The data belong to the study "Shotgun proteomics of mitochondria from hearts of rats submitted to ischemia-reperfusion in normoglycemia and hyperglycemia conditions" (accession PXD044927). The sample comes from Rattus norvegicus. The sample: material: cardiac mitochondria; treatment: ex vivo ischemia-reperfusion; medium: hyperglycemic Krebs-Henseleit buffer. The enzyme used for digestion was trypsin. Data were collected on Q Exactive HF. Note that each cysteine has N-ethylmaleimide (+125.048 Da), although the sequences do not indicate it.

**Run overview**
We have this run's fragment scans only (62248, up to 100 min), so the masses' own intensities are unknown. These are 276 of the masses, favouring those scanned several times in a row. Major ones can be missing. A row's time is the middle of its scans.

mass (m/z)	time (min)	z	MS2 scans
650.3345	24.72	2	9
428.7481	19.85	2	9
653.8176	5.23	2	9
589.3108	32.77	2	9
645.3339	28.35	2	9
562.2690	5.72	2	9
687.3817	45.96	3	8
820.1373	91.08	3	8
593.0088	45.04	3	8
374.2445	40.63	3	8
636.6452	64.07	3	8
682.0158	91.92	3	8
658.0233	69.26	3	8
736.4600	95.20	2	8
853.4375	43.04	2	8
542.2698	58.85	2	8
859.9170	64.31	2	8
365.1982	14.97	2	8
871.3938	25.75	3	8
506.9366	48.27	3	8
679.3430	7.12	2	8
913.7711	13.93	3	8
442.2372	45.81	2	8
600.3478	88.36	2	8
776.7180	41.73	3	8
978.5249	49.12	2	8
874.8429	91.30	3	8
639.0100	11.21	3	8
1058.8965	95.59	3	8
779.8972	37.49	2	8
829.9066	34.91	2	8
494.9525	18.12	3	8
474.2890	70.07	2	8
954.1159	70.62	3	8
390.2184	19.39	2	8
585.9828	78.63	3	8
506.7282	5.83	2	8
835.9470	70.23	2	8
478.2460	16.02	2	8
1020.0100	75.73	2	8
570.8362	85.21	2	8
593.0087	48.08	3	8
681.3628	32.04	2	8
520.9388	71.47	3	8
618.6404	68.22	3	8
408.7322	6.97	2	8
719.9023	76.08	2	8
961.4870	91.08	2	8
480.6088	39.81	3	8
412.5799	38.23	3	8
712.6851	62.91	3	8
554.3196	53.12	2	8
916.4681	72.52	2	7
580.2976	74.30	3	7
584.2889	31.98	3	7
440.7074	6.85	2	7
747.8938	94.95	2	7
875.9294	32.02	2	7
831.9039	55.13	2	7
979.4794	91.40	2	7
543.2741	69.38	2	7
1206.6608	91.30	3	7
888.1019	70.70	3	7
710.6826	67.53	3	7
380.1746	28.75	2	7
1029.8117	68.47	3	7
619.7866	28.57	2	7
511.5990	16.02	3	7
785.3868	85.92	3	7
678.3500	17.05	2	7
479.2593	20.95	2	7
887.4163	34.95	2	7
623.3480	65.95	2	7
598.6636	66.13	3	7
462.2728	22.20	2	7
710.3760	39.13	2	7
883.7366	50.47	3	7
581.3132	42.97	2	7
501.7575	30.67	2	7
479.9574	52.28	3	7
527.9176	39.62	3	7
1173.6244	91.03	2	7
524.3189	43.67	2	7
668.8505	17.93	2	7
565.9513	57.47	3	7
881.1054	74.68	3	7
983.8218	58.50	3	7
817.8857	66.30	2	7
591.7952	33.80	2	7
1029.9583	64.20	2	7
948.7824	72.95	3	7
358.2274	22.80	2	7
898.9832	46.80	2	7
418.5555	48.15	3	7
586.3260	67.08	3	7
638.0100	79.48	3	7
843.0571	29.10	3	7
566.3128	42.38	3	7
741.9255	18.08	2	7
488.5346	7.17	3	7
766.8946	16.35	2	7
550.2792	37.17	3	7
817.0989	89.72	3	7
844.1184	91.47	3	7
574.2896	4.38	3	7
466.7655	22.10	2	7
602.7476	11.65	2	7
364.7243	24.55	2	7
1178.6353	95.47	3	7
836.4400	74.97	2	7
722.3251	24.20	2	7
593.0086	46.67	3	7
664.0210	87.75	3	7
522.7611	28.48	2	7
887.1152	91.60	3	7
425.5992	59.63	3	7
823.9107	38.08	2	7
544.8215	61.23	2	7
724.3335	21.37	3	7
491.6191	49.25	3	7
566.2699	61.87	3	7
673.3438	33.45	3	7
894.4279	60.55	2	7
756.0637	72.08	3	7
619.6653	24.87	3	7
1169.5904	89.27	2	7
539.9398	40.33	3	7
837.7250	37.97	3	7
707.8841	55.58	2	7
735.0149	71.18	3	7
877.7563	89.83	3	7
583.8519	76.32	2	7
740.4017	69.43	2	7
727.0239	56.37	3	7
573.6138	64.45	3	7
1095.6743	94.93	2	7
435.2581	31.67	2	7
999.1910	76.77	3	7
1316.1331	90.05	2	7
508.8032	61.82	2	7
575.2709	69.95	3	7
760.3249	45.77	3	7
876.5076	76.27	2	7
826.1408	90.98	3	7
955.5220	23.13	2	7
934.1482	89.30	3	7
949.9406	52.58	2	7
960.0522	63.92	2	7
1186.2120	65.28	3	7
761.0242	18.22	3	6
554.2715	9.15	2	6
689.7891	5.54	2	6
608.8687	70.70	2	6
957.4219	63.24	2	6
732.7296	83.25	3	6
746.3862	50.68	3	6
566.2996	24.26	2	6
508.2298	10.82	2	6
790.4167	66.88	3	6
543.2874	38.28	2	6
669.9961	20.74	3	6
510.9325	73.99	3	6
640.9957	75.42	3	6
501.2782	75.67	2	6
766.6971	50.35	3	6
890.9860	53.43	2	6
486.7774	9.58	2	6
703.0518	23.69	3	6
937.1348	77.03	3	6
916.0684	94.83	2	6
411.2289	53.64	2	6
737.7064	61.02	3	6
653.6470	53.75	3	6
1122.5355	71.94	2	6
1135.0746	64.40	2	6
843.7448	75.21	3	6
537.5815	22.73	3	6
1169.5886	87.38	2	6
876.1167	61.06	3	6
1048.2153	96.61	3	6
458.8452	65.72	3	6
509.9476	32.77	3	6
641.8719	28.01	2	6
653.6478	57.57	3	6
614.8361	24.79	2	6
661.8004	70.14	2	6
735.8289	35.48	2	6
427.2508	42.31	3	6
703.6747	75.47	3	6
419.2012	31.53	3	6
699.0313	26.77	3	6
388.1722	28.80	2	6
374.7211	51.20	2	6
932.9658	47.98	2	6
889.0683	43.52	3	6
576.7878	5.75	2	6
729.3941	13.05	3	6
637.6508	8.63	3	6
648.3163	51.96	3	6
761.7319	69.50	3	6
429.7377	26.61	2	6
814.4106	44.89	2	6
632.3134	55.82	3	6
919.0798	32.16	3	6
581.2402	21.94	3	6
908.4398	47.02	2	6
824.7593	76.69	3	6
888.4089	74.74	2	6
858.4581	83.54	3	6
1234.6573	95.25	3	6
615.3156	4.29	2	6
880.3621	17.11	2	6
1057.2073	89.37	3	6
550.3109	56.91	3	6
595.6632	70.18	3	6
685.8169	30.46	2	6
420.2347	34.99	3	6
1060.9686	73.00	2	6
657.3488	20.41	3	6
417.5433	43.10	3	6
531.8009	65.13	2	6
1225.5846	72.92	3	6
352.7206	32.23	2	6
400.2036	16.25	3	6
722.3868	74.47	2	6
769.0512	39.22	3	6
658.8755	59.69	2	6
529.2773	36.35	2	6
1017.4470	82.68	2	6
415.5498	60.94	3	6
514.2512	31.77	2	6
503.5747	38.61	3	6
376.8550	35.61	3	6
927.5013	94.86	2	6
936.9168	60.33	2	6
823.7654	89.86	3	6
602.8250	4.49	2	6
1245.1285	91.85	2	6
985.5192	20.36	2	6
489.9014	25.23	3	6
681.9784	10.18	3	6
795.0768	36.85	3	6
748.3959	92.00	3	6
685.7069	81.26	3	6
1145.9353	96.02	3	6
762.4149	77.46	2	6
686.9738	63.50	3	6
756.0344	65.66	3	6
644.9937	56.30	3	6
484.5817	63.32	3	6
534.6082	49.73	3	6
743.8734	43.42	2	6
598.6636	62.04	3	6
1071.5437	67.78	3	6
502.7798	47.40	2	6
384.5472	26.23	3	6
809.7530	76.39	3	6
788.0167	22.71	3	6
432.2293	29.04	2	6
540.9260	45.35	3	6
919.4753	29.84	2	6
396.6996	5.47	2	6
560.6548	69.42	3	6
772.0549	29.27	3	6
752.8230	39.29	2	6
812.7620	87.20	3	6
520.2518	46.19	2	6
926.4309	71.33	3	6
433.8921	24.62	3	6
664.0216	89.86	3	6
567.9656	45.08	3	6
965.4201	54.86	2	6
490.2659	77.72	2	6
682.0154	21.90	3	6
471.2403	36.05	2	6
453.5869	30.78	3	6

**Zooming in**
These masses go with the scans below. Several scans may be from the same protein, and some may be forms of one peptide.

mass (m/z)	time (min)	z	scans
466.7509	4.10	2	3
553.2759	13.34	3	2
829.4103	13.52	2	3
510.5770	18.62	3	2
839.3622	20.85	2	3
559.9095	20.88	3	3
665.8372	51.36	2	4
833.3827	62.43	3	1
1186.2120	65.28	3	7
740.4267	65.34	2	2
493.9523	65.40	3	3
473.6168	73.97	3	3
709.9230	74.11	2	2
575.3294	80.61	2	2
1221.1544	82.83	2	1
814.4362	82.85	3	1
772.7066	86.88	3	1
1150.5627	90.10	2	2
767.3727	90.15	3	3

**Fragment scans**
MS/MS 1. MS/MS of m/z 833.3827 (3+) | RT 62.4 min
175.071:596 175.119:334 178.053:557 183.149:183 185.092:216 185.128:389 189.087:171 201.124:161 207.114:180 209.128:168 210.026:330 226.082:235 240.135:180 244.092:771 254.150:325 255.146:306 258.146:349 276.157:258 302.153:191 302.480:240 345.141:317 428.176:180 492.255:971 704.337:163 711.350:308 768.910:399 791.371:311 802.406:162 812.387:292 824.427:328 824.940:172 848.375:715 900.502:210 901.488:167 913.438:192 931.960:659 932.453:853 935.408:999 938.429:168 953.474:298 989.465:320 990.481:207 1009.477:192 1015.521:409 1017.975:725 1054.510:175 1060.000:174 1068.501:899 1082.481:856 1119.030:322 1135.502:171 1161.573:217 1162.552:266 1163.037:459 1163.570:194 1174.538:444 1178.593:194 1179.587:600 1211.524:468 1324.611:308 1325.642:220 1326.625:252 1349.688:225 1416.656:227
Fragment assignments:
- y2, 276.157
- y5, 704.337
- y6, 791.371
- y7, 848.375
- y8, 935.408
- y9, 1082.481
- y10, 1211.524
- y11, 1324.611
- y16^2+, 931.960
- y17^2+, 989.465
- y18^2+, 1017.975
- y19^2+, 1068.501
- y20^2+, 1119.030
- y21^2+, 1162.552
- b2, 175.071
- b12, 1174.538
- b14, 1416.656
- y2-18, 258.146
- y18-17^2+, 1009.477
- y19-17^2+, 1060.000
- b3-18, 244.092
- b4-18, 345.141
- ST internal, 189.087
- SL internal, 201.124
Rank 1: SSSTTGDGRPLDIEFSGSCSLEK, probability 99%

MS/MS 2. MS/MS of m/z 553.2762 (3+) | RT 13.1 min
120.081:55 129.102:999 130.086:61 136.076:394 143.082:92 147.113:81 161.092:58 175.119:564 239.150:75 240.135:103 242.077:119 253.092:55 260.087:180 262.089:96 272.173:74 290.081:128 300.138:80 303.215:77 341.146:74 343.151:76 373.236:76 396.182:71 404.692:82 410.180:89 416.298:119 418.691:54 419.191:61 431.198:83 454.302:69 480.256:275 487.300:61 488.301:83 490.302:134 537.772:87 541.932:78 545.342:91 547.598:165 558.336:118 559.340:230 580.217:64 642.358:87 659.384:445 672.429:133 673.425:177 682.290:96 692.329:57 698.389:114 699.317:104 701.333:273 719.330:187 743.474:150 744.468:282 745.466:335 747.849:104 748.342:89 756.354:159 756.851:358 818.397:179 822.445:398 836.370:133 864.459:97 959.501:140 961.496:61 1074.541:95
Fragment assignments:
- y1, 175.119
- y2, 303.215
- y3, 416.298
- y4, 545.342
- y5, 659.384
- y6, 822.445
- y7, 959.501
- y7^2+, 480.256
- y8, 1074.541
- y8^2+, 537.772
- y10^2+, 701.333
- b5, 699.317
- b6, 836.370
- b6^2+, 418.691
- y5-17, 642.358
- y10-18^2+, 692.329
- y11-18^2+, 756.354
- y11-17^2+, 756.851
- b2-18, 239.150
- b2-17, 240.135
- b2-18^2+, 120.081
- b5-17, 682.290
- b6-17^2+, 410.180
- precursor-17^3+, 547.598
- DH internal, 253.092
- CVDH internal, 580.217
- imm Y, 136.076
Rank 1: KQCVDHYNEIKR, probability 99%

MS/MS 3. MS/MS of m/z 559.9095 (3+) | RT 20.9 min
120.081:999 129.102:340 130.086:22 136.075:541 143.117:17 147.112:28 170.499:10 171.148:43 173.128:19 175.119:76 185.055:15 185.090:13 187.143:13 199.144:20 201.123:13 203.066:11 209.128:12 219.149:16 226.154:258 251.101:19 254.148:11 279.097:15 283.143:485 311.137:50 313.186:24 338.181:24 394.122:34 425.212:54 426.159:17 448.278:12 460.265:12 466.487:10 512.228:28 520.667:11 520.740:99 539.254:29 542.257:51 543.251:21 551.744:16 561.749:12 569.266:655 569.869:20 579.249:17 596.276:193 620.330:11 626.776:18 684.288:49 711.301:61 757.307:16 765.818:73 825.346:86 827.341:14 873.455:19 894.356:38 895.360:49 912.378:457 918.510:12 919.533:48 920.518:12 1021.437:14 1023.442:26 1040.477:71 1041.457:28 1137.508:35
Fragment assignments:
- y1, 175.119
- y2, 338.181
- y3, 425.212
- y4, 539.254
- y5, 596.276
- y6, 711.301
- y7, 825.346
- y8, 912.378
- y9, 1040.477
- y9^2+, 520.740
- y10, 1137.508
- y10^2+, 569.266
- y11^2+, 626.776
- y12^2+, 684.288
- y13^2+, 765.818
- b2, 311.137
- b3, 426.159
- y5-17, 579.249
- y8-18, 894.356
- y8-17, 895.360
- y9-17, 1023.442
- y9-17^2+, 512.228
- y13-17^2+, 757.307
- a2, 283.143
- PK internal, 226.154
- SY internal, 251.101
- YD internal, 279.097
- PKS internal, 313.186
- YDD internal, 394.122
- PKSND internal, 542.257
- imm F, 120.081
- imm Y, 136.075
Rank 1: FYDDPKSNDGNSYR, probability 99%

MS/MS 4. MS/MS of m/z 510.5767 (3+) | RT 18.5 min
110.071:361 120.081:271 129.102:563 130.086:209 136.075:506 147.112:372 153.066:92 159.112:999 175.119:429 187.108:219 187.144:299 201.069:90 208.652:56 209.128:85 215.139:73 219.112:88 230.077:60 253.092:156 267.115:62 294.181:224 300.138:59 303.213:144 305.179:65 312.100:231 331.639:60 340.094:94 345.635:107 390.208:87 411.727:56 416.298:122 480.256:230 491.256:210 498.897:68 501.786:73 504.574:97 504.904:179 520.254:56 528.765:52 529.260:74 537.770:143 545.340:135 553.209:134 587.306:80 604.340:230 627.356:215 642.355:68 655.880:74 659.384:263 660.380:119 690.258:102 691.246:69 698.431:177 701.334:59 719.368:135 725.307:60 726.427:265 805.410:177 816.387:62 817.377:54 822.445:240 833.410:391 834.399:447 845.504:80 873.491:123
Relative to scan 2, this peptide measures about 128.10 Da lighter. Recurring here: scan 2's y2, y3, y4, y5, y6, y7^2+, y8^2+ and y10^2+.
Fragment assignments:
- y1, 175.119
- y2, 303.213
- y3, 416.298
- y3^2+, 208.652
- y4, 545.340
- y5, 659.384
- y6, 822.445
- y6^2+, 411.727
- y7^2+, 480.256
- y8^2+, 537.770
- y9^2+, 587.306
- y10^2+, 701.334
- y5-17, 642.355
- y8-18^2+, 528.765
- y8-17^2+, 529.260
- b2-17, 340.094
- b4-18, 553.209
- b5-17, 691.246
- b5-18^2+, 345.635
- precursor-18^3+, 504.574
- precursor-17^3+, 504.904
- imm H, 110.071
- imm Y, 136.075
Rank 1: QCVDHYNEIKR, probability 99%
Looks chimeric with: SVNDLTSQR (2+), giving b2 187.108, y3 390.208, y4 491.256, y5 604.340, y6 719.368, y7 833.410

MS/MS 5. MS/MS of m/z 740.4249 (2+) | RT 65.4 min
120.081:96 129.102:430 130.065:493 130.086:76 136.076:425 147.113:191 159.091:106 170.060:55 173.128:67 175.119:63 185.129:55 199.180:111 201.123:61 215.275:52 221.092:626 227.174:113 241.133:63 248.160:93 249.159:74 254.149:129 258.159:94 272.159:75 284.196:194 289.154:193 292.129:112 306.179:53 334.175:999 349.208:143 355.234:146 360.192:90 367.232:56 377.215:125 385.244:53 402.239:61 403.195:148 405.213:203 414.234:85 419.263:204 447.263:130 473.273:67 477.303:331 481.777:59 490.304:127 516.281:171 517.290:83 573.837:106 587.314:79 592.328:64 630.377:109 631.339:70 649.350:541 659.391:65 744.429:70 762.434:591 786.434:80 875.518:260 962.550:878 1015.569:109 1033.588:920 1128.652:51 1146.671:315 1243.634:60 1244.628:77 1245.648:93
Fragment assignments:
- y1, 147.113
- y2, 248.160
- y3, 349.208
- y4, 477.303
- y5, 592.328
- y6, 649.350
- y7, 762.434
- y8, 875.518
- y9, 962.550
- y9^2+, 481.777
- y10, 1033.588
- y11, 1146.671
- y11^2+, 573.837
- y12^2+, 630.377
- b2, 221.092
- b3, 334.175
- b4, 447.263
- y1-18, 129.102
- y1-17, 130.086
- y6-18, 631.339
- y7-18, 744.429
- y10-18, 1015.569
- y11-18, 1128.652
- b6-18, 587.314
- a3, 306.179
- a4, 419.263
- SI-28 internal, 173.128
- LA internal, 185.129
- LL-28 internal, 199.180
- SI internal, 201.123
- LL internal, 227.174
- LAS-18 internal, 254.149
- LAS internal, 272.159
- GLL internal, 284.196
- GLLA internal, 355.234
- LLAS internal, 385.244
- LGDK internal, 414.234
- imm Y, 136.076
Rank 1: YGLLASILGDKTTK, probability 99%

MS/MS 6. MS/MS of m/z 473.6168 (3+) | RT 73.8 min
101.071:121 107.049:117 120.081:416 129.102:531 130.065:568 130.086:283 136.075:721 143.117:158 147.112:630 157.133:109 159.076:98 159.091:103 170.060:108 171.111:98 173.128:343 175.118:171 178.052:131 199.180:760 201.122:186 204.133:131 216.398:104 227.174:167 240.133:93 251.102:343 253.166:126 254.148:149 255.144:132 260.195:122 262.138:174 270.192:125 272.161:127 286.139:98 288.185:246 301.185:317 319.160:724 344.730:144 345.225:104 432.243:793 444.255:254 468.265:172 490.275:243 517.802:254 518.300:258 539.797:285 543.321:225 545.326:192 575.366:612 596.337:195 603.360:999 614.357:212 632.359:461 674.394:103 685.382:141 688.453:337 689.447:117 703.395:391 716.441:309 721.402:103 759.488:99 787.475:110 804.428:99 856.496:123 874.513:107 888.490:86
Fragment assignments:
- y1, 147.112
- y2, 262.138
- y3, 319.160
- y4, 432.243
- y5, 545.326
- y6, 632.359
- y7, 703.395
- b2, 270.192
- b4, 490.275
- b5, 603.360
- b6, 716.441
- b7, 787.475
- b8, 874.513
- y1-18, 129.102
- y1-17, 130.086
- y7-18, 685.382
- b2-17, 253.166
- b8-18, 856.496
- a5, 575.366
- a7, 759.488
- GL-28 internal, 143.117
- AS internal, 159.076
- GL internal, 171.111
- SI-28 internal, 173.128
- LL-28 internal, 199.180
- SI internal, 201.122
- LL internal, 227.174
- LAS-18 internal, 254.148
- LAS internal, 272.161
- LGD internal, 286.139
- imm Y, 136.075
Rank 1: LRYGLLASILGDK, probability 99%

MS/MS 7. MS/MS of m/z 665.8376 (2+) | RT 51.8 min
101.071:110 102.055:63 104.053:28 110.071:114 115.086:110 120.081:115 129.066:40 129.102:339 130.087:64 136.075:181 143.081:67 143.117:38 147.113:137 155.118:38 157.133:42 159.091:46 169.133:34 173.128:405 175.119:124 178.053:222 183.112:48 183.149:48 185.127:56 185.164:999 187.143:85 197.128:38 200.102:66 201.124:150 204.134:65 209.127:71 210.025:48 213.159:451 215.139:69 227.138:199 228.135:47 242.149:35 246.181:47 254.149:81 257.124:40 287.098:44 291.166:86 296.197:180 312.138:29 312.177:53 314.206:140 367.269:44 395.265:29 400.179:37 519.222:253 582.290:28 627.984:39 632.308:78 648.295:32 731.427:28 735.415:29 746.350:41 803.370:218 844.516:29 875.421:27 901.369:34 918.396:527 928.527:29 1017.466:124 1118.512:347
Fragment assignments:
- y1, 147.113
- y2, 204.134
- y3, 291.166
- y4, 519.222
- y5, 632.308
- y6, 746.350
- y7, 803.370
- y8, 918.396
- y9, 1017.466
- y10, 1118.512
- b2, 213.159
- b3, 314.206
- y1-18, 129.102
- y1-17, 130.087
- y8-17, 901.369
- b3-18, 296.197
- b4-18, 395.265
- a2, 185.164
- TV-28 internal, 173.128
- TV-18 internal, 183.112
- IT-28 internal, 187.143
- IT-18 internal, 197.128
- TV internal, 201.124
- IT internal, 215.139
- NI internal, 228.135
- DGN internal, 287.098
- DGNI internal, 400.179
Rank 1: VITVDGNICSGK, probability 99%

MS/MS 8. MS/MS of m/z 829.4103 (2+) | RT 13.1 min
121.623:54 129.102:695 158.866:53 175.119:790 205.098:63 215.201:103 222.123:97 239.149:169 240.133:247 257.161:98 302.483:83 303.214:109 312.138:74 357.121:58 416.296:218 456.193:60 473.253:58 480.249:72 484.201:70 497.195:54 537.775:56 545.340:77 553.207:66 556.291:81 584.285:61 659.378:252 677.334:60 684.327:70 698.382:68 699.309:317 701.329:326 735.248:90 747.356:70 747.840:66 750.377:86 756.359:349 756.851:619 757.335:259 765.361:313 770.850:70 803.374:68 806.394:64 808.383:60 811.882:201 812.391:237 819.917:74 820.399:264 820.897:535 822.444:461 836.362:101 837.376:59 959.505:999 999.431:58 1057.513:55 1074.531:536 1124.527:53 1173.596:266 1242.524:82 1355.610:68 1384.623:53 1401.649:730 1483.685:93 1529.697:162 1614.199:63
Same neutral mass as scan 2, in a different charge state and at about the same time. Recurring here: that scan's y4, y5, y6, y7, y7^2+, y8, y8^2+ and y10^2+.
Fragment assignments:
- y1, 175.119
- y2, 303.214
- y3, 416.296
- y4, 545.340
- y5, 659.378
- y6, 822.444
- y7, 959.505
- y7^2+, 480.249
- y8, 1074.531
- y8^2+, 537.775
- y9, 1173.596
- y10, 1401.649
- y10^2+, 701.329
- y11, 1529.697
- y11^2+, 765.361
- b2, 257.161
- b4, 584.285
- b5, 699.309
- b6, 836.362
- b7, 999.431
- b9, 1242.524
- b10, 1355.610
- b11, 1483.685
- y8-17, 1057.513
- y10-17, 1384.623
- y11-18^2+, 756.359
- y11-17^2+, 756.851
- b2-18, 239.149
- b2-17, 240.133
- a4, 556.291
- precursor-18^2+, 820.399
- precursor-17^2+, 820.897
- QC internal, 357.121
- QCV internal, 456.193
Rank 1: KQCVDHYNEIKR, probability 99%

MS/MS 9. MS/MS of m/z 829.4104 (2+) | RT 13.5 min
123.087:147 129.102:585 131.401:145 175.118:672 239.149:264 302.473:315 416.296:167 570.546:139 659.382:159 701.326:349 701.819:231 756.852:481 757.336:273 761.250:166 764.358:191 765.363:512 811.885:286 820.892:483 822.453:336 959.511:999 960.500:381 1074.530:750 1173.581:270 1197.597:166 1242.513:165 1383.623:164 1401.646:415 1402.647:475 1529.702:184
Same precursor as scan 8 and at about the same time. Shared peaks include scan 8's y6, y7, y8, y9, y10, y10^2+, y11 and y11^2+.
Fragment assignments:
- y1, 175.118
- y3, 416.296
- y5, 659.382
- y6, 822.453
- y7, 959.511
- y8, 1074.530
- y9, 1173.581
- y10, 1401.646
- y10^2+, 701.326
- y11, 1529.702
- y11^2+, 765.363
- b9, 1242.513
- y10-18, 1383.623
- y11-17^2+, 756.852
- b2-18, 239.149
- precursor-17^2+, 820.892
- y10 isotope, 1402.647
Rank 1: KQCVDHYNEIKR, probability 99%

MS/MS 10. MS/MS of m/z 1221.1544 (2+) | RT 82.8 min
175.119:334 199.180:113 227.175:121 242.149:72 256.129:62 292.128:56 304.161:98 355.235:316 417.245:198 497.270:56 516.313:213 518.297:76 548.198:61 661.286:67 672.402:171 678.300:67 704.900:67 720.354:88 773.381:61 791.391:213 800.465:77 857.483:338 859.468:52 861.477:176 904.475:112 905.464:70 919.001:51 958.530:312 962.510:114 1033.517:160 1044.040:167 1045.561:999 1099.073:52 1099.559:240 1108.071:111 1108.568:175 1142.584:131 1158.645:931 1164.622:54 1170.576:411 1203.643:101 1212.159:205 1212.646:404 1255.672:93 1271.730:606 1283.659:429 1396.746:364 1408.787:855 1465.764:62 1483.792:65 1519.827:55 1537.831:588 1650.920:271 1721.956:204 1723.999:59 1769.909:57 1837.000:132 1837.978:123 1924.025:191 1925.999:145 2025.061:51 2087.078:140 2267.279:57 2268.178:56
Fragment assignments:
- y1, 175.119
- y2, 304.161
- y3, 417.245
- y4, 516.313
- y6, 672.402
- y7, 800.465
- y8, 857.483
- y9, 958.530
- y10, 1045.561
- y11, 1158.645
- y12, 1271.730
- y13, 1408.787
- y13^2+, 704.900
- y14, 1537.831
- y15, 1650.920
- y16, 1721.956
- y16^2+, 861.477
- y17, 1837.000
- y17^2+, 919.001
- y18, 1924.025
- y18^2+, 962.510
- y19, 2087.078
- y19^2+, 1044.040
- y20^2+, 1108.071
- y21^2+, 1164.622
- b2, 227.175
- b3, 355.235
- b4, 518.297
- b6, 720.354
- b7, 791.391
- b8, 904.475
- b9, 1033.517
- b10, 1170.576
- b11, 1283.659
- b12, 1396.746
- b13, 1483.792
- b16, 1769.909
- b18, 1925.999
- b19, 2025.061
- y14-18, 1519.827
- y20-18^2+, 1099.073
- y20-17^2+, 1099.559
- b7-18, 773.381
- b13-18, 1465.764
- b17-17^2+, 905.464
- a2, 199.180
- a10, 1142.584
- a11, 1255.672
- precursor-18^2+, 1212.159
- precursor-17^2+, 1212.646
- LQ internal, 242.149
- QY internal, 292.128
- y20^2+ isotope, 1108.568
Rank 1: LLQYSDALEHLLSTGQGVVLER, probability 99%

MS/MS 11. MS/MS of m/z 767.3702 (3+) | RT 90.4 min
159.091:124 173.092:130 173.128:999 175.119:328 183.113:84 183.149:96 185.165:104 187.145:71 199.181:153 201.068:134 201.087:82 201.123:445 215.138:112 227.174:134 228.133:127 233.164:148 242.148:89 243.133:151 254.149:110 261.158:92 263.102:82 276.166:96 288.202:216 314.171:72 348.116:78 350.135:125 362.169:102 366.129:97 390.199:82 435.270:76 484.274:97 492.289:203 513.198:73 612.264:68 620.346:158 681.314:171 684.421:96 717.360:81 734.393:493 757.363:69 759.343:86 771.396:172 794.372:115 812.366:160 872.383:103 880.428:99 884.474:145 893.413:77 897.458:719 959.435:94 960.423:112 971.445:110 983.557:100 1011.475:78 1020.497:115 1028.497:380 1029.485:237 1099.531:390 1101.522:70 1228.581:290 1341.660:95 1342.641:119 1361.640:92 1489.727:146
Fragment assignments:
- y1, 175.119
- y2, 288.202
- y3, 435.270
- y4, 492.289
- y5, 620.346
- y6, 734.393
- y7, 897.458
- y8, 1028.497
- y9, 1099.531
- y10, 1228.581
- y11, 1341.660
- b2, 201.123
- b8, 959.435
- y6-17, 717.360
- y7-17, 880.428
- y8-17, 1011.475
- b2-18, 183.113
- b7-18, 794.372
- a2, 173.128
- EA-28 internal, 173.092
- EA internal, 201.087
- LE-28 internal, 215.138
- FL-28 internal, 233.164
- LE internal, 243.133
- FL internal, 261.158
- DF internal, 263.102
- LEA internal, 314.171
- YSD-18 internal, 348.116
- SDF internal, 350.135
- DFV internal, 362.169
- YSD internal, 366.129
- FLE internal, 390.199
- YSDF internal, 513.198
Rank 1: SIYSDFVFLEAMYNQGFIR, probability 99%

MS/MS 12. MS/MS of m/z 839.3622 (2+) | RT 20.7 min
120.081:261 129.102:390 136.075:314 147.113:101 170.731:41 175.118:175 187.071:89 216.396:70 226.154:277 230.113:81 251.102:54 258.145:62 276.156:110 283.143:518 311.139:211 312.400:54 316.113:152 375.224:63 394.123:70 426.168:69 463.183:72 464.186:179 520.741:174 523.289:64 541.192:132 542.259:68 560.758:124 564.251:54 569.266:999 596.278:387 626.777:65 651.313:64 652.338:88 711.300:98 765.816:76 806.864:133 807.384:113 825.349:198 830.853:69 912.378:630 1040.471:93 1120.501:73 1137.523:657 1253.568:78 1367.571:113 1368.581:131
Same neutral mass as scan 3, at another charge and at about the same time. Recurring here: that scan's y7, y8, y9, y9^2+, y10, y10^2+, y11^2+ and y13^2+.
Fragment assignments:
- y1, 175.118
- y5, 596.278
- y6, 711.300
- y7, 825.349
- y8, 912.378
- y9, 1040.471
- y9^2+, 520.741
- y10, 1137.523
- y10^2+, 569.266
- y11^2+, 626.777
- y12, 1367.571
- y13^2+, 765.816
- b2, 311.139
- b3, 426.168
- b4, 541.192
- y10-17, 1120.501
- y10-17^2+, 560.758
- a2, 283.143
- precursor-17^2+, 830.853
- PK internal, 226.154
- SY internal, 251.102
- YDD internal, 394.123
- PKSND internal, 542.259
- imm F, 120.081
- imm Y, 136.075
- y12 isotope, 1368.581
Rank 1: FYDDPKSNDGNSYR, probability 99%

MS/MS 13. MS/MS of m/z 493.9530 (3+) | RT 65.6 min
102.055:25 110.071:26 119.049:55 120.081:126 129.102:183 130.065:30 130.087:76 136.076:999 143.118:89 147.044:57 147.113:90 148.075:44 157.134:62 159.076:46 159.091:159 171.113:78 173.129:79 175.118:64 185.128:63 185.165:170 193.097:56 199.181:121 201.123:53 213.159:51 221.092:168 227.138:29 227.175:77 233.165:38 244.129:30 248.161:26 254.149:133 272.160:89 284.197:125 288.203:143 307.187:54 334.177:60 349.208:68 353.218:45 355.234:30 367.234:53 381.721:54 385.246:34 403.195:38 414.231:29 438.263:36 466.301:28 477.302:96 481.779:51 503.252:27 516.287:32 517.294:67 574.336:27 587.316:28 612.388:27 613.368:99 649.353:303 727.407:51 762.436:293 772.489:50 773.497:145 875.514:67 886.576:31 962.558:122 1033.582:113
Same neutral mass as scan 5, in a different charge state and at about the same time. Shared peaks include that scan's y3, y4, y6, y7, y8, y9, y9^2+ and y10.
Fragment assignments:
- y1, 147.113
- y2, 248.161
- y3, 349.208
- y4, 477.302
- y6, 649.353
- y7, 762.436
- y7^2+, 381.721
- y8, 875.514
- y8^2+, 438.263
- y9, 962.558
- y9^2+, 481.779
- y10, 1033.582
- y10^2+, 517.294
- b2, 221.092
- b3, 334.177
- y1-18, 129.102
- y1-17, 130.087
- b6-18, 587.316
- a2, 193.097
- GL-28 internal, 143.118
- LA-28 internal, 157.134
- AS internal, 159.076
- GL internal, 171.113
- SI-28 internal, 173.129
- LA internal, 185.128
- LL-28 internal, 199.181
- SI internal, 201.123
- LL internal, 227.175
- DK internal, 244.129
- LAS-18 internal, 254.149
- LAS internal, 272.160
- GLL internal, 284.197
- GLLA internal, 355.234
- LLAS internal, 385.246
- imm Y, 136.076
Rank 1: YGLLASILGDKTTK, probability 99%

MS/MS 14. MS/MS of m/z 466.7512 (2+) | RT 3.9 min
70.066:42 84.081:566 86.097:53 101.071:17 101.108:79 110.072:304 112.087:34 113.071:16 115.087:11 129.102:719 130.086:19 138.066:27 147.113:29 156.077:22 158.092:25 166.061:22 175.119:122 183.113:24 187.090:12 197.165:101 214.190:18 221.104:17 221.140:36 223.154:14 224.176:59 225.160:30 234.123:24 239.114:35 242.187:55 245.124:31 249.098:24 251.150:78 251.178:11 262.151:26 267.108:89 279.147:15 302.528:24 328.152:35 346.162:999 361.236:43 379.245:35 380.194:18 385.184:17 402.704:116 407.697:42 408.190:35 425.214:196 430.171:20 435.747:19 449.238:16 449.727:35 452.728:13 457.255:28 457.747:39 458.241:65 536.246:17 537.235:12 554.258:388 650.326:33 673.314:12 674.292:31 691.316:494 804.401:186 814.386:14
Fragment assignments:
- y1, 175.119
- y2, 262.151
- y3, 425.214
- y4, 554.258
- y5, 691.316
- y5^2+, 346.162
- y6, 804.401
- y6^2+, 402.704
- b2, 242.187
- b3, 379.245
- y1-17, 158.092
- y2-17, 245.124
- y3-17, 408.190
- y4-18, 536.246
- y4-17, 537.235
- y5-17, 674.292
- b2-18, 224.176
- b2-17, 225.160
- b3-18, 361.236
- a1, 101.108
- a2, 214.190
- precursor-18^2+, 457.747
- precursor-17^2+, 458.241
- LH-28 internal, 223.154
- HE-28 internal, 239.114
- HE-18 internal, 249.098
- LH internal, 251.150
- HE internal, 267.108
- LHE internal, 380.194
- HEY internal, 430.171
- imm K-17, 84.081
- imm L/I, 86.097
- imm H, 110.072
- imm R-17, 112.087
Rank 1: KLHEYSR, probability 99%

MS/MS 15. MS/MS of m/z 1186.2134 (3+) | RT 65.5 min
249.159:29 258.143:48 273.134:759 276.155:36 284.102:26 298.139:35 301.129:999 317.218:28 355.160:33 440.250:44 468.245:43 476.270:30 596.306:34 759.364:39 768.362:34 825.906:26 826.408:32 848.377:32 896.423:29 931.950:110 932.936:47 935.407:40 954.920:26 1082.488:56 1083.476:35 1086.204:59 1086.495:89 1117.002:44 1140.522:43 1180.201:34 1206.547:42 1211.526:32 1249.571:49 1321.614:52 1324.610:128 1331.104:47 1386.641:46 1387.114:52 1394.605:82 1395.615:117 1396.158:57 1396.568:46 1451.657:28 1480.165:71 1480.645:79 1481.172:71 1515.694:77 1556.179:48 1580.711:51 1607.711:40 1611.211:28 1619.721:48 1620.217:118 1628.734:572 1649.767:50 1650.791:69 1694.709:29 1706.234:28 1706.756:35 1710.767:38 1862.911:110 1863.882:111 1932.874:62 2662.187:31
Relative to scan 1, this peptide measures about 1058.49 Da heavier. The peaks in common include scan 1's y2, y7, y8, y9, y10, y11 and y16^2+.
Fragment assignments:
- y2, 276.155
- y4, 476.270
- y7, 848.377
- y8, 935.407
- y9, 1082.488
- y10, 1211.526
- y11, 1324.610
- y14, 1649.767
- y16, 1862.911
- y16^2+, 931.950
- y23^2+, 1249.571
- y24^2+, 1331.104
- y26^2+, 1451.657
- y27^2+, 1480.165
- y28^2+, 1515.694
- y30^2+, 1628.734
- y31^3+, 1140.522
- b2, 301.129
- b7, 768.362
- b8, 896.423
- b16, 1694.709
- b21^2+, 1117.002
- y2-18, 258.143
- y25-17^2+, 1386.641
- y30-18^2+, 1619.721
- y30-17^2+, 1620.217
- a2, 273.134
- precursor-18^3+, 1180.201
- PEA internal, 298.139
- PEAG internal, 355.160
- PEAGI internal, 468.245
- PEAGIQ internal, 596.306
Rank 1: HYPEAGIQYSSSTTGDGRPLDIEFSGSCSLEK, probability 99%

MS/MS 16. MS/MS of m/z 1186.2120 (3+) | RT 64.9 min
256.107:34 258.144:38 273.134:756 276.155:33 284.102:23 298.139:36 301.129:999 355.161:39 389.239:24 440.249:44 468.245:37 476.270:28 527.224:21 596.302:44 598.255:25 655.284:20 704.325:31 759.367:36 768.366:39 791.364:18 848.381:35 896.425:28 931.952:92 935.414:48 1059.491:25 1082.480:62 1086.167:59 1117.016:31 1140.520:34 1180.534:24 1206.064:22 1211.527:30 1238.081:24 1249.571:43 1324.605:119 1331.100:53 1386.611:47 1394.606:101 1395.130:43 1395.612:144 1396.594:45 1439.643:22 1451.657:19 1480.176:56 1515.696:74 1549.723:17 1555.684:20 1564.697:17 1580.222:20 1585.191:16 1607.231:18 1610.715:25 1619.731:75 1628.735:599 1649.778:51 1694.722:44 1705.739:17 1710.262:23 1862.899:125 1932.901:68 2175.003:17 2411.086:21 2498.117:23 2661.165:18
The same precursor as scan 15. Shared peaks include that scan's y16^2+, y23^2+, y24^2+, y26^2+, y27^2+, y28^2+, y30^2+ and y31^3+.
Fragment assignments:
- y2, 276.155
- y3, 389.239
- y4, 476.270
- y5, 704.325
- y6, 791.364
- y7, 848.381
- y8, 935.414
- y9, 1082.480
- y10, 1211.527
- y11, 1324.605
- y12, 1439.643
- y14, 1649.778
- y16, 1862.899
- y16^2+, 931.952
- y22, 2411.086
- y22^2+, 1206.064
- y23, 2498.117
- y23^2+, 1249.571
- y24, 2661.165
- y24^2+, 1331.100
- y25^2+, 1395.130
- y26^2+, 1451.657
- y27^2+, 1480.176
- y28^2+, 1515.696
- y29^2+, 1580.222
- y30^2+, 1628.735
- y30^3+, 1086.167
- y31^2+, 1710.262
- y31^3+, 1140.520
- b2, 301.129
- b4, 527.224
- b5, 598.255
- b6, 655.284
- b7, 768.366
- b8, 896.425
- b9, 1059.491
- b16, 1694.722
- b21^2+, 1117.016
- b23^2+, 1238.081
- b31^2+, 1705.739
- y2-18, 258.144
- y25-17^2+, 1386.611
- y30-18^2+, 1619.731
- a2, 273.134
- precursor-17^3+, 1180.534
- PEA internal, 298.139
- PEAG internal, 355.161
- PEAGI internal, 468.245
- PEAGIQ internal, 596.302
Rank 1: HYPEAGIQYSSSTTGDGRPLDIEFSGSCSLEK, probability 99%

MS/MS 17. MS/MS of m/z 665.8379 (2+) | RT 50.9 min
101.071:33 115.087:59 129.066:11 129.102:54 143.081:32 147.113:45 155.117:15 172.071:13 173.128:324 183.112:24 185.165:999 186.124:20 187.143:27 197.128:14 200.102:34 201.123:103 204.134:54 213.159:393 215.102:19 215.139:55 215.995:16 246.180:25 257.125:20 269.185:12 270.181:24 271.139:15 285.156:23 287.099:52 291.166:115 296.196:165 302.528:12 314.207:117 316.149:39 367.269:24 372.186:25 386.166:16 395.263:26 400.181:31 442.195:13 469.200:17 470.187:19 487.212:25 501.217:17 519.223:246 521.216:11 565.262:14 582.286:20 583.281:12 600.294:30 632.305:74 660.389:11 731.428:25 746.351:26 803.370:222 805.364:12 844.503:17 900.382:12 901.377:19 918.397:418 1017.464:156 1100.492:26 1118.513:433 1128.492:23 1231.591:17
The same precursor as scan 7. The peaks in common include that scan's y3, y4, y5, y6, y7, y8, y9 and y10.
Fragment assignments:
- y1, 147.113
- y2, 204.134
- y3, 291.166
- y4, 519.223
- y5, 632.305
- y6, 746.351
- y7, 803.370
- y8, 918.397
- y9, 1017.464
- y10, 1118.513
- y11, 1231.591
- b2, 213.159
- b3, 314.207
- y1-18, 129.102
- y2-18, 186.124
- y8-18, 900.382
- y8-17, 901.377
- y10-18, 1100.492
- b3-18, 296.196
- b4-18, 395.263
- a2, 185.165
- GN internal, 172.071
- TV-28 internal, 173.128
- TV-18 internal, 183.112
- IT-28 internal, 187.143
- IT-18 internal, 197.128
- TV internal, 201.123
- VD internal, 215.102
- IT internal, 215.139
- GNI internal, 285.156
- DGN internal, 287.099
- TVD internal, 316.149
- VDGN internal, 386.166
- DGNI internal, 400.181
Rank 1: VITVDGNICSGK, probability 99%
Looks chimeric with: AAGAQIQGTKEVLASDLVVK (3+), giving b2 143.081, b3 200.102, y2 246.180, b4 271.139, y6 660.389, y7 731.428

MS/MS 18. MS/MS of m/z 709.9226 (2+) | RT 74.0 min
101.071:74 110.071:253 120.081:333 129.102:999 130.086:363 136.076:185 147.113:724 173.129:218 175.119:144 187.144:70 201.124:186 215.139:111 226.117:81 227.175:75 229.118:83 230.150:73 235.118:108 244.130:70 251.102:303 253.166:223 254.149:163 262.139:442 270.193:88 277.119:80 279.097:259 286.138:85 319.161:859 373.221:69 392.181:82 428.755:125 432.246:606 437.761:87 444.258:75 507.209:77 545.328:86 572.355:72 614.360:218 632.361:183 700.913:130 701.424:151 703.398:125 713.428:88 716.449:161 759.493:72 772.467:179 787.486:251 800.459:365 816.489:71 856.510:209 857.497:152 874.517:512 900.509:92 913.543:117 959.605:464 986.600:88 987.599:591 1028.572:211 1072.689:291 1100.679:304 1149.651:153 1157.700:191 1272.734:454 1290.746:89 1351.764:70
The same neutral mass as scan 6, at another charge and at about the same time. The peaks in common include scan 6's b8, y1, y2, y3, y4, y5, y6 and y7.
Fragment assignments:
- y1, 147.113
- y2, 262.139
- y3, 319.161
- y4, 432.246
- y5, 545.328
- y6, 632.361
- y7, 703.398
- y8, 816.489
- y11, 1149.651
- b2, 270.193
- b6, 716.449
- b7, 787.486
- b8, 874.517
- b8^2+, 437.761
- b9, 987.599
- b10, 1100.679
- b11, 1157.700
- b12, 1272.734
- y1-18, 129.102
- y1-17, 130.086
- y2-18, 244.130
- b2-17, 253.166
- b8-18, 856.510
- b8-17, 857.497
- b8-18^2+, 428.755
- a7, 759.493
- a9, 959.605
- a10, 1072.689
- precursor-18^2+, 700.913
- SI-28 internal, 173.129
- SI internal, 201.124
- LL internal, 227.175
- LGD internal, 286.138
- imm Y, 136.076
Rank 1: LRYGLLASILGDK, probability 99%
Looks chimeric with: DYIDISVAVATPR (2+), giving y1 175.119, b2 279.097, y3 373.221, b3 392.181, y4 444.258, b4 507.209, y6 614.360, y7 713.428, y8 800.459, y9 913.543, y10 1028.572

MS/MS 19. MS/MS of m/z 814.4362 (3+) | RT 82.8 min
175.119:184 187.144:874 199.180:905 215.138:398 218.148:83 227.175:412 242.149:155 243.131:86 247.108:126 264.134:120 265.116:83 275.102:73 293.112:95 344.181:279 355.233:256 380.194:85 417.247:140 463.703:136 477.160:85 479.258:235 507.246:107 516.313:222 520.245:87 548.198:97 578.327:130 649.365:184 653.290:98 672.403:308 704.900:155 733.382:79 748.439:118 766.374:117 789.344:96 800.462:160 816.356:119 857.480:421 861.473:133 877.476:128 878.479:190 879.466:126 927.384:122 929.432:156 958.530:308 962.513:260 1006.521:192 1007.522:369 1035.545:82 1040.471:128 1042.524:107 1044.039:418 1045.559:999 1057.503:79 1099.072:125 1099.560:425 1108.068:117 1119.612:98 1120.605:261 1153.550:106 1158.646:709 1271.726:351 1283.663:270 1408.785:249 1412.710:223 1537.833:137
Same neutral mass as scan 10, in a different charge state and at about the same time. Recurring here: that scan's y12, y13, y13^2+, y14, y16^2+, y18^2+, y19^2+ and y20^2+.
Fragment assignments:
- y1, 175.119
- y3, 417.247
- y4, 516.313
- y6, 672.403
- y7, 800.462
- y8, 857.480
- y9, 958.530
- y10, 1045.559
- y11, 1158.646
- y12, 1271.726
- y13, 1408.785
- y13^2+, 704.900
- y14, 1537.833
- y16^2+, 861.473
- y18^2+, 962.513
- y19^2+, 1044.039
- y20^2+, 1108.068
- b2, 227.175
- b3, 355.233
- b11, 1283.663
- y20-18^2+, 1099.072
- y20-17^2+, 1099.560
- b10-17, 1153.550
- b13-18^2+, 733.382
- a2, 199.180
- LE-28 internal, 215.138
- LQ internal, 242.149
- LE internal, 243.131
- LEH internal, 380.194
Rank 1: LLQYSDALEHLLSTGQGVVLER, probability 99%

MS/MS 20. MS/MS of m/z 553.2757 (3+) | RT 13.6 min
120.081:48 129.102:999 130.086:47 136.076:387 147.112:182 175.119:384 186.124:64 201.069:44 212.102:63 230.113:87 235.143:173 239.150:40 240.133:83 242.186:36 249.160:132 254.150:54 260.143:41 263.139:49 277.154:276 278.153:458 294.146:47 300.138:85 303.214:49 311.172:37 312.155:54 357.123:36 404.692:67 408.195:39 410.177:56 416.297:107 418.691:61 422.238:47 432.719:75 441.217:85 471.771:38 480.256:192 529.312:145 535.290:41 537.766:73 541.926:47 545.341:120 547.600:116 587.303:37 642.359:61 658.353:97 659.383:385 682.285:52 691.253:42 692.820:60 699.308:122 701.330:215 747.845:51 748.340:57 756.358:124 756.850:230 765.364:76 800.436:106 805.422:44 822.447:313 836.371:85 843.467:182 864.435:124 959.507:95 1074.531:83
The same neutral mass as scan 8, at another charge. The peaks in common include scan 8's y5, y6, y7, y7^2+, y8, y8^2+, y10^2+ and y11^2+.
Fragment assignments:
- y1, 175.119
- y2, 303.214
- y3, 416.297
- y4, 545.341
- y5, 659.383
- y6, 822.447
- y7, 959.507
- y7^2+, 480.256
- y8, 1074.531
- y8^2+, 537.766
- y9^2+, 587.303
- y10^2+, 701.330
- y11^2+, 765.364
- b5, 699.308
- b6, 836.371
- b6^2+, 418.691
- y5-17, 642.359
- y6-17, 805.422
- y10-17^2+, 692.820
- y11-18^2+, 756.358
- y11-17^2+, 756.850
- b2-18, 239.150
- b2-17, 240.133
- b2-18^2+, 120.081
- b5-17, 682.285
- b6-17^2+, 410.177
- precursor-17^3+, 547.600
- IK internal, 242.186
- QC internal, 357.123
- imm Y, 136.076
Rank 1: KQCVDHYNEIKR, probability 99%

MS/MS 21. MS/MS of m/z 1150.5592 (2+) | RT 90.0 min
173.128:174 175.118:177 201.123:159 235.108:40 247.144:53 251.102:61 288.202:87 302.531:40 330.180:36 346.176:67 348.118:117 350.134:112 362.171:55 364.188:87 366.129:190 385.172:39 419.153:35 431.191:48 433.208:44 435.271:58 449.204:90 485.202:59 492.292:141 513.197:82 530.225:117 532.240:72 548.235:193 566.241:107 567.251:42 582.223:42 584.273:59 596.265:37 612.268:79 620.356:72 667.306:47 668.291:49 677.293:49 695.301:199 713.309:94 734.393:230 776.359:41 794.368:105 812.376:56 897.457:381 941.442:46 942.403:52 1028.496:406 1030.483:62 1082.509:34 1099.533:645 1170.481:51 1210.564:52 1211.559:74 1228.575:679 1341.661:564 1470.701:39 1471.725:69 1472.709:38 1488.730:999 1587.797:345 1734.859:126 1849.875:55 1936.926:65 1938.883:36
Same neutral mass as scan 11, in a different charge state and at about the same time. Recurring here: that scan's y4, y5, y6, y7, y8, y9, y10 and y11.
Fragment assignments:
- y1, 175.118
- y2, 288.202
- y3, 435.271
- y4, 492.292
- y5, 620.356
- y6, 734.393
- y7, 897.457
- y8, 1028.496
- y9, 1099.533
- y10, 1228.575
- y11, 1341.661
- y12, 1488.730
- y13, 1587.797
- y14, 1734.859
- y15, 1849.875
- y16, 1936.926
- b2, 201.123
- b3, 364.188
- b5, 566.241
- b6, 713.309
- b7, 812.376
- y9-17, 1082.509
- y10-18, 1210.564
- y10-17, 1211.559
- b3-18, 346.176
- b4-18, 433.208
- b5-18, 548.235
- b6-18, 695.301
- b7-18, 794.368
- b8-18, 941.442
- a2, 173.128
- FV internal, 247.144
- YS internal, 251.102
- YSD-18 internal, 348.118
- SDF internal, 350.134
- DFV internal, 362.171
- YSD internal, 366.129
- SDFV internal, 449.204
- YSDF internal, 513.197
Rank 1: SIYSDFVFLEAMYNQGFIR, probability 99%

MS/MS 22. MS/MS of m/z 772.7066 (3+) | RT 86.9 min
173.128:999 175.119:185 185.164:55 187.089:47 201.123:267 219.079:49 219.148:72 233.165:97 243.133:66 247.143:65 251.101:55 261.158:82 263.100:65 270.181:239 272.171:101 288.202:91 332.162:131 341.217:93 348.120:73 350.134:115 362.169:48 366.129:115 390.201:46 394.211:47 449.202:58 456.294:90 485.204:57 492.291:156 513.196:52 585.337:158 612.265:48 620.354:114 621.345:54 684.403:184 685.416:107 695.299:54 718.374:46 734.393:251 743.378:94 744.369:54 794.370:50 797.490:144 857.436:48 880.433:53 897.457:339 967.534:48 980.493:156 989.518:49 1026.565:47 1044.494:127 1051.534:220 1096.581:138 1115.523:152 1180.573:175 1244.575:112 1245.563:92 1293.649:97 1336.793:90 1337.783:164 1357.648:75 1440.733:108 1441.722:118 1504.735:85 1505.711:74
Compared with scan 21, this peptide measures about 15.99 Da heavier. The peaks in common include scan 21's b2, y1, y2, y4, y5, y6 and y7. Shifted by that mass: scan 21's y8 to 1044.494, y9 to 1115.523, y10 to 1244.575, y11 to 1357.648, y12 to 1504.735.
Fragment assignments:
- y1, 175.119
- y2, 288.202
- y4, 492.291
- y5, 620.354
- y6, 734.393
- y7, 897.457
- y8, 1044.494
- y9, 1115.523
- y10, 1244.575
- y11, 1357.648
- y12, 1504.735
- b2, 201.123
- y7-17, 880.433
- y8-64, 980.493
- y9-64, 1051.534
- y10-64, 1180.573
- y11-64, 1293.649
- y12-64, 1440.733
- b6-18, 695.299
- b7-18, 794.370
- a2, 173.128
- AM[+15.9949] internal, 219.079
- FV-28 internal, 219.148
- FL-28 internal, 233.165
- LE internal, 243.133
- FV internal, 247.143
- YS internal, 251.101
- FL internal, 261.158
- DF internal, 263.100
- EAM[+15.9949] internal, 348.120
- SDF internal, 350.134
- DFV internal, 362.169
- YSD internal, 366.129
- FLE internal, 390.201
- FVF internal, 394.211
- SDFV internal, 449.202
- YSDF internal, 513.196
Rank 1: SIYSDFVFLEAM[+15.9949]YNQGFIR, probability 99%

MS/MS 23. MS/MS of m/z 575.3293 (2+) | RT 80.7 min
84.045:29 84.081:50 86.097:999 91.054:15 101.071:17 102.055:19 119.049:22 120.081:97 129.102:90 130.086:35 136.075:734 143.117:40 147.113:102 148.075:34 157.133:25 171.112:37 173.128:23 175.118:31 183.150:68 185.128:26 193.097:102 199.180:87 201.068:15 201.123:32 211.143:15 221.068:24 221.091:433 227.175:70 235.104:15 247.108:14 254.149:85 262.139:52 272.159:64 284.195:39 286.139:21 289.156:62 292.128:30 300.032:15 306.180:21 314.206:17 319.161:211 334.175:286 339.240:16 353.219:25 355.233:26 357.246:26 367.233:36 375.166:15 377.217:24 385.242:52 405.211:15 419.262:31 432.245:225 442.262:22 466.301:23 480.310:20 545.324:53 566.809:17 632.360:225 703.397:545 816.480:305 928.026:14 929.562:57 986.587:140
Relative to scan 6, this peptide measures about 269.18 Da lighter. Shared peaks include that scan's y1, y2, y3, y4, y5, y6 and y7. Moved by the same mass: that scan's b4 to 221.091 (b2 here), b5 to 334.175 (b3 here).
Fragment assignments:
- y1, 147.113
- y2, 262.139
- y3, 319.161
- y4, 432.245
- y5, 545.324
- y6, 632.360
- y7, 703.397
- y8, 816.480
- y9, 929.562
- y10, 986.587
- b2, 221.091
- b3, 334.175
- y1-18, 129.102
- y1-17, 130.086
- a2, 193.097
- a3, 306.180
- precursor-17^2+, 566.809
- GL-28 internal, 143.117
- LA-28 internal, 157.133
- GL internal, 171.112
- SI-28 internal, 173.128
- LA internal, 185.128
- LL-28 internal, 199.180
- SI internal, 201.123
- LL internal, 227.175
- LAS-18 internal, 254.149
- LAS internal, 272.159
- GLL internal, 284.195
- LGD internal, 286.139
- SIL internal, 314.206
- GLLA internal, 355.233
- LLAS internal, 385.242
- imm K-17, 84.081
- imm L/I, 86.097
- imm Y, 136.075
Rank 1: YGLLASILGDK, probability 99%

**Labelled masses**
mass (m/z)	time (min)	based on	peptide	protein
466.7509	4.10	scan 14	KLHEYSR	Ndufa10
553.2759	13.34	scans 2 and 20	KQCVDHYNEIKR	Ndufa10
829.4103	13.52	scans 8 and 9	KQCVDHYNEIKR	Ndufa10
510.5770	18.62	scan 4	QCVDHYNEIKR	Ndufa10
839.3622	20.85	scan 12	FYDDPKSNDGNSYR	Ndufa10 (or a close relative)
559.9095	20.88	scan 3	FYDDPKSNDGNSYR	Ndufa10 (or a close relative)
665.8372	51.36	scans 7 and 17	VITVDGNICSGK	Ndufa10
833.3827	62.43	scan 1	SSSTTGDGRPLDIEFSGSCSLEK	Ndufa10
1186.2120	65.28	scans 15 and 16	HYPEAGIQYSSSTTGDGRPLDIEFSGSCSLEK	Ndufa10
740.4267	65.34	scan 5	YGLLASILGDKTTK	Ndufa10
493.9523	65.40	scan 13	YGLLASILGDKTTK	Ndufa10
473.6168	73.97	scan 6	LRYGLLASILGDK	Ndufa10
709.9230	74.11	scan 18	LRYGLLASILGDK	Ndufa10
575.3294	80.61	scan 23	YGLLASILGDK	Ndufa10
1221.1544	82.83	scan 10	LLQYSDALEHLLSTGQGVVLER	Ndufa10
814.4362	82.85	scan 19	LLQYSDALEHLLSTGQGVVLER	Ndufa10
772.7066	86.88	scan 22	SIYSDFVFLEAM[+15.9949]YNQGFIR	Ndufa10
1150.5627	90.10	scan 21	SIYSDFVFLEAMYNQGFIR	Ndufa10
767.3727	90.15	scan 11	SIYSDFVFLEAMYNQGFIR	Ndufa10

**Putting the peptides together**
- Scans 1, 2, 3, 4, 5, 6, 7, 8, 9, 10, 11, 12, 13, 14, 15, 16, 17, 18, 19, 20, 21, 22 and 23: 12 peptides of NADH dehydrogenase [ubiquinone] 1 alpha subcomplex subunit 10, mitochondrial (Ndufa10, Q561S0). These scans cover residues 36-70, 85-130 and 140-192 of its 355 residues. 1 of the peptides could also come from a close relative.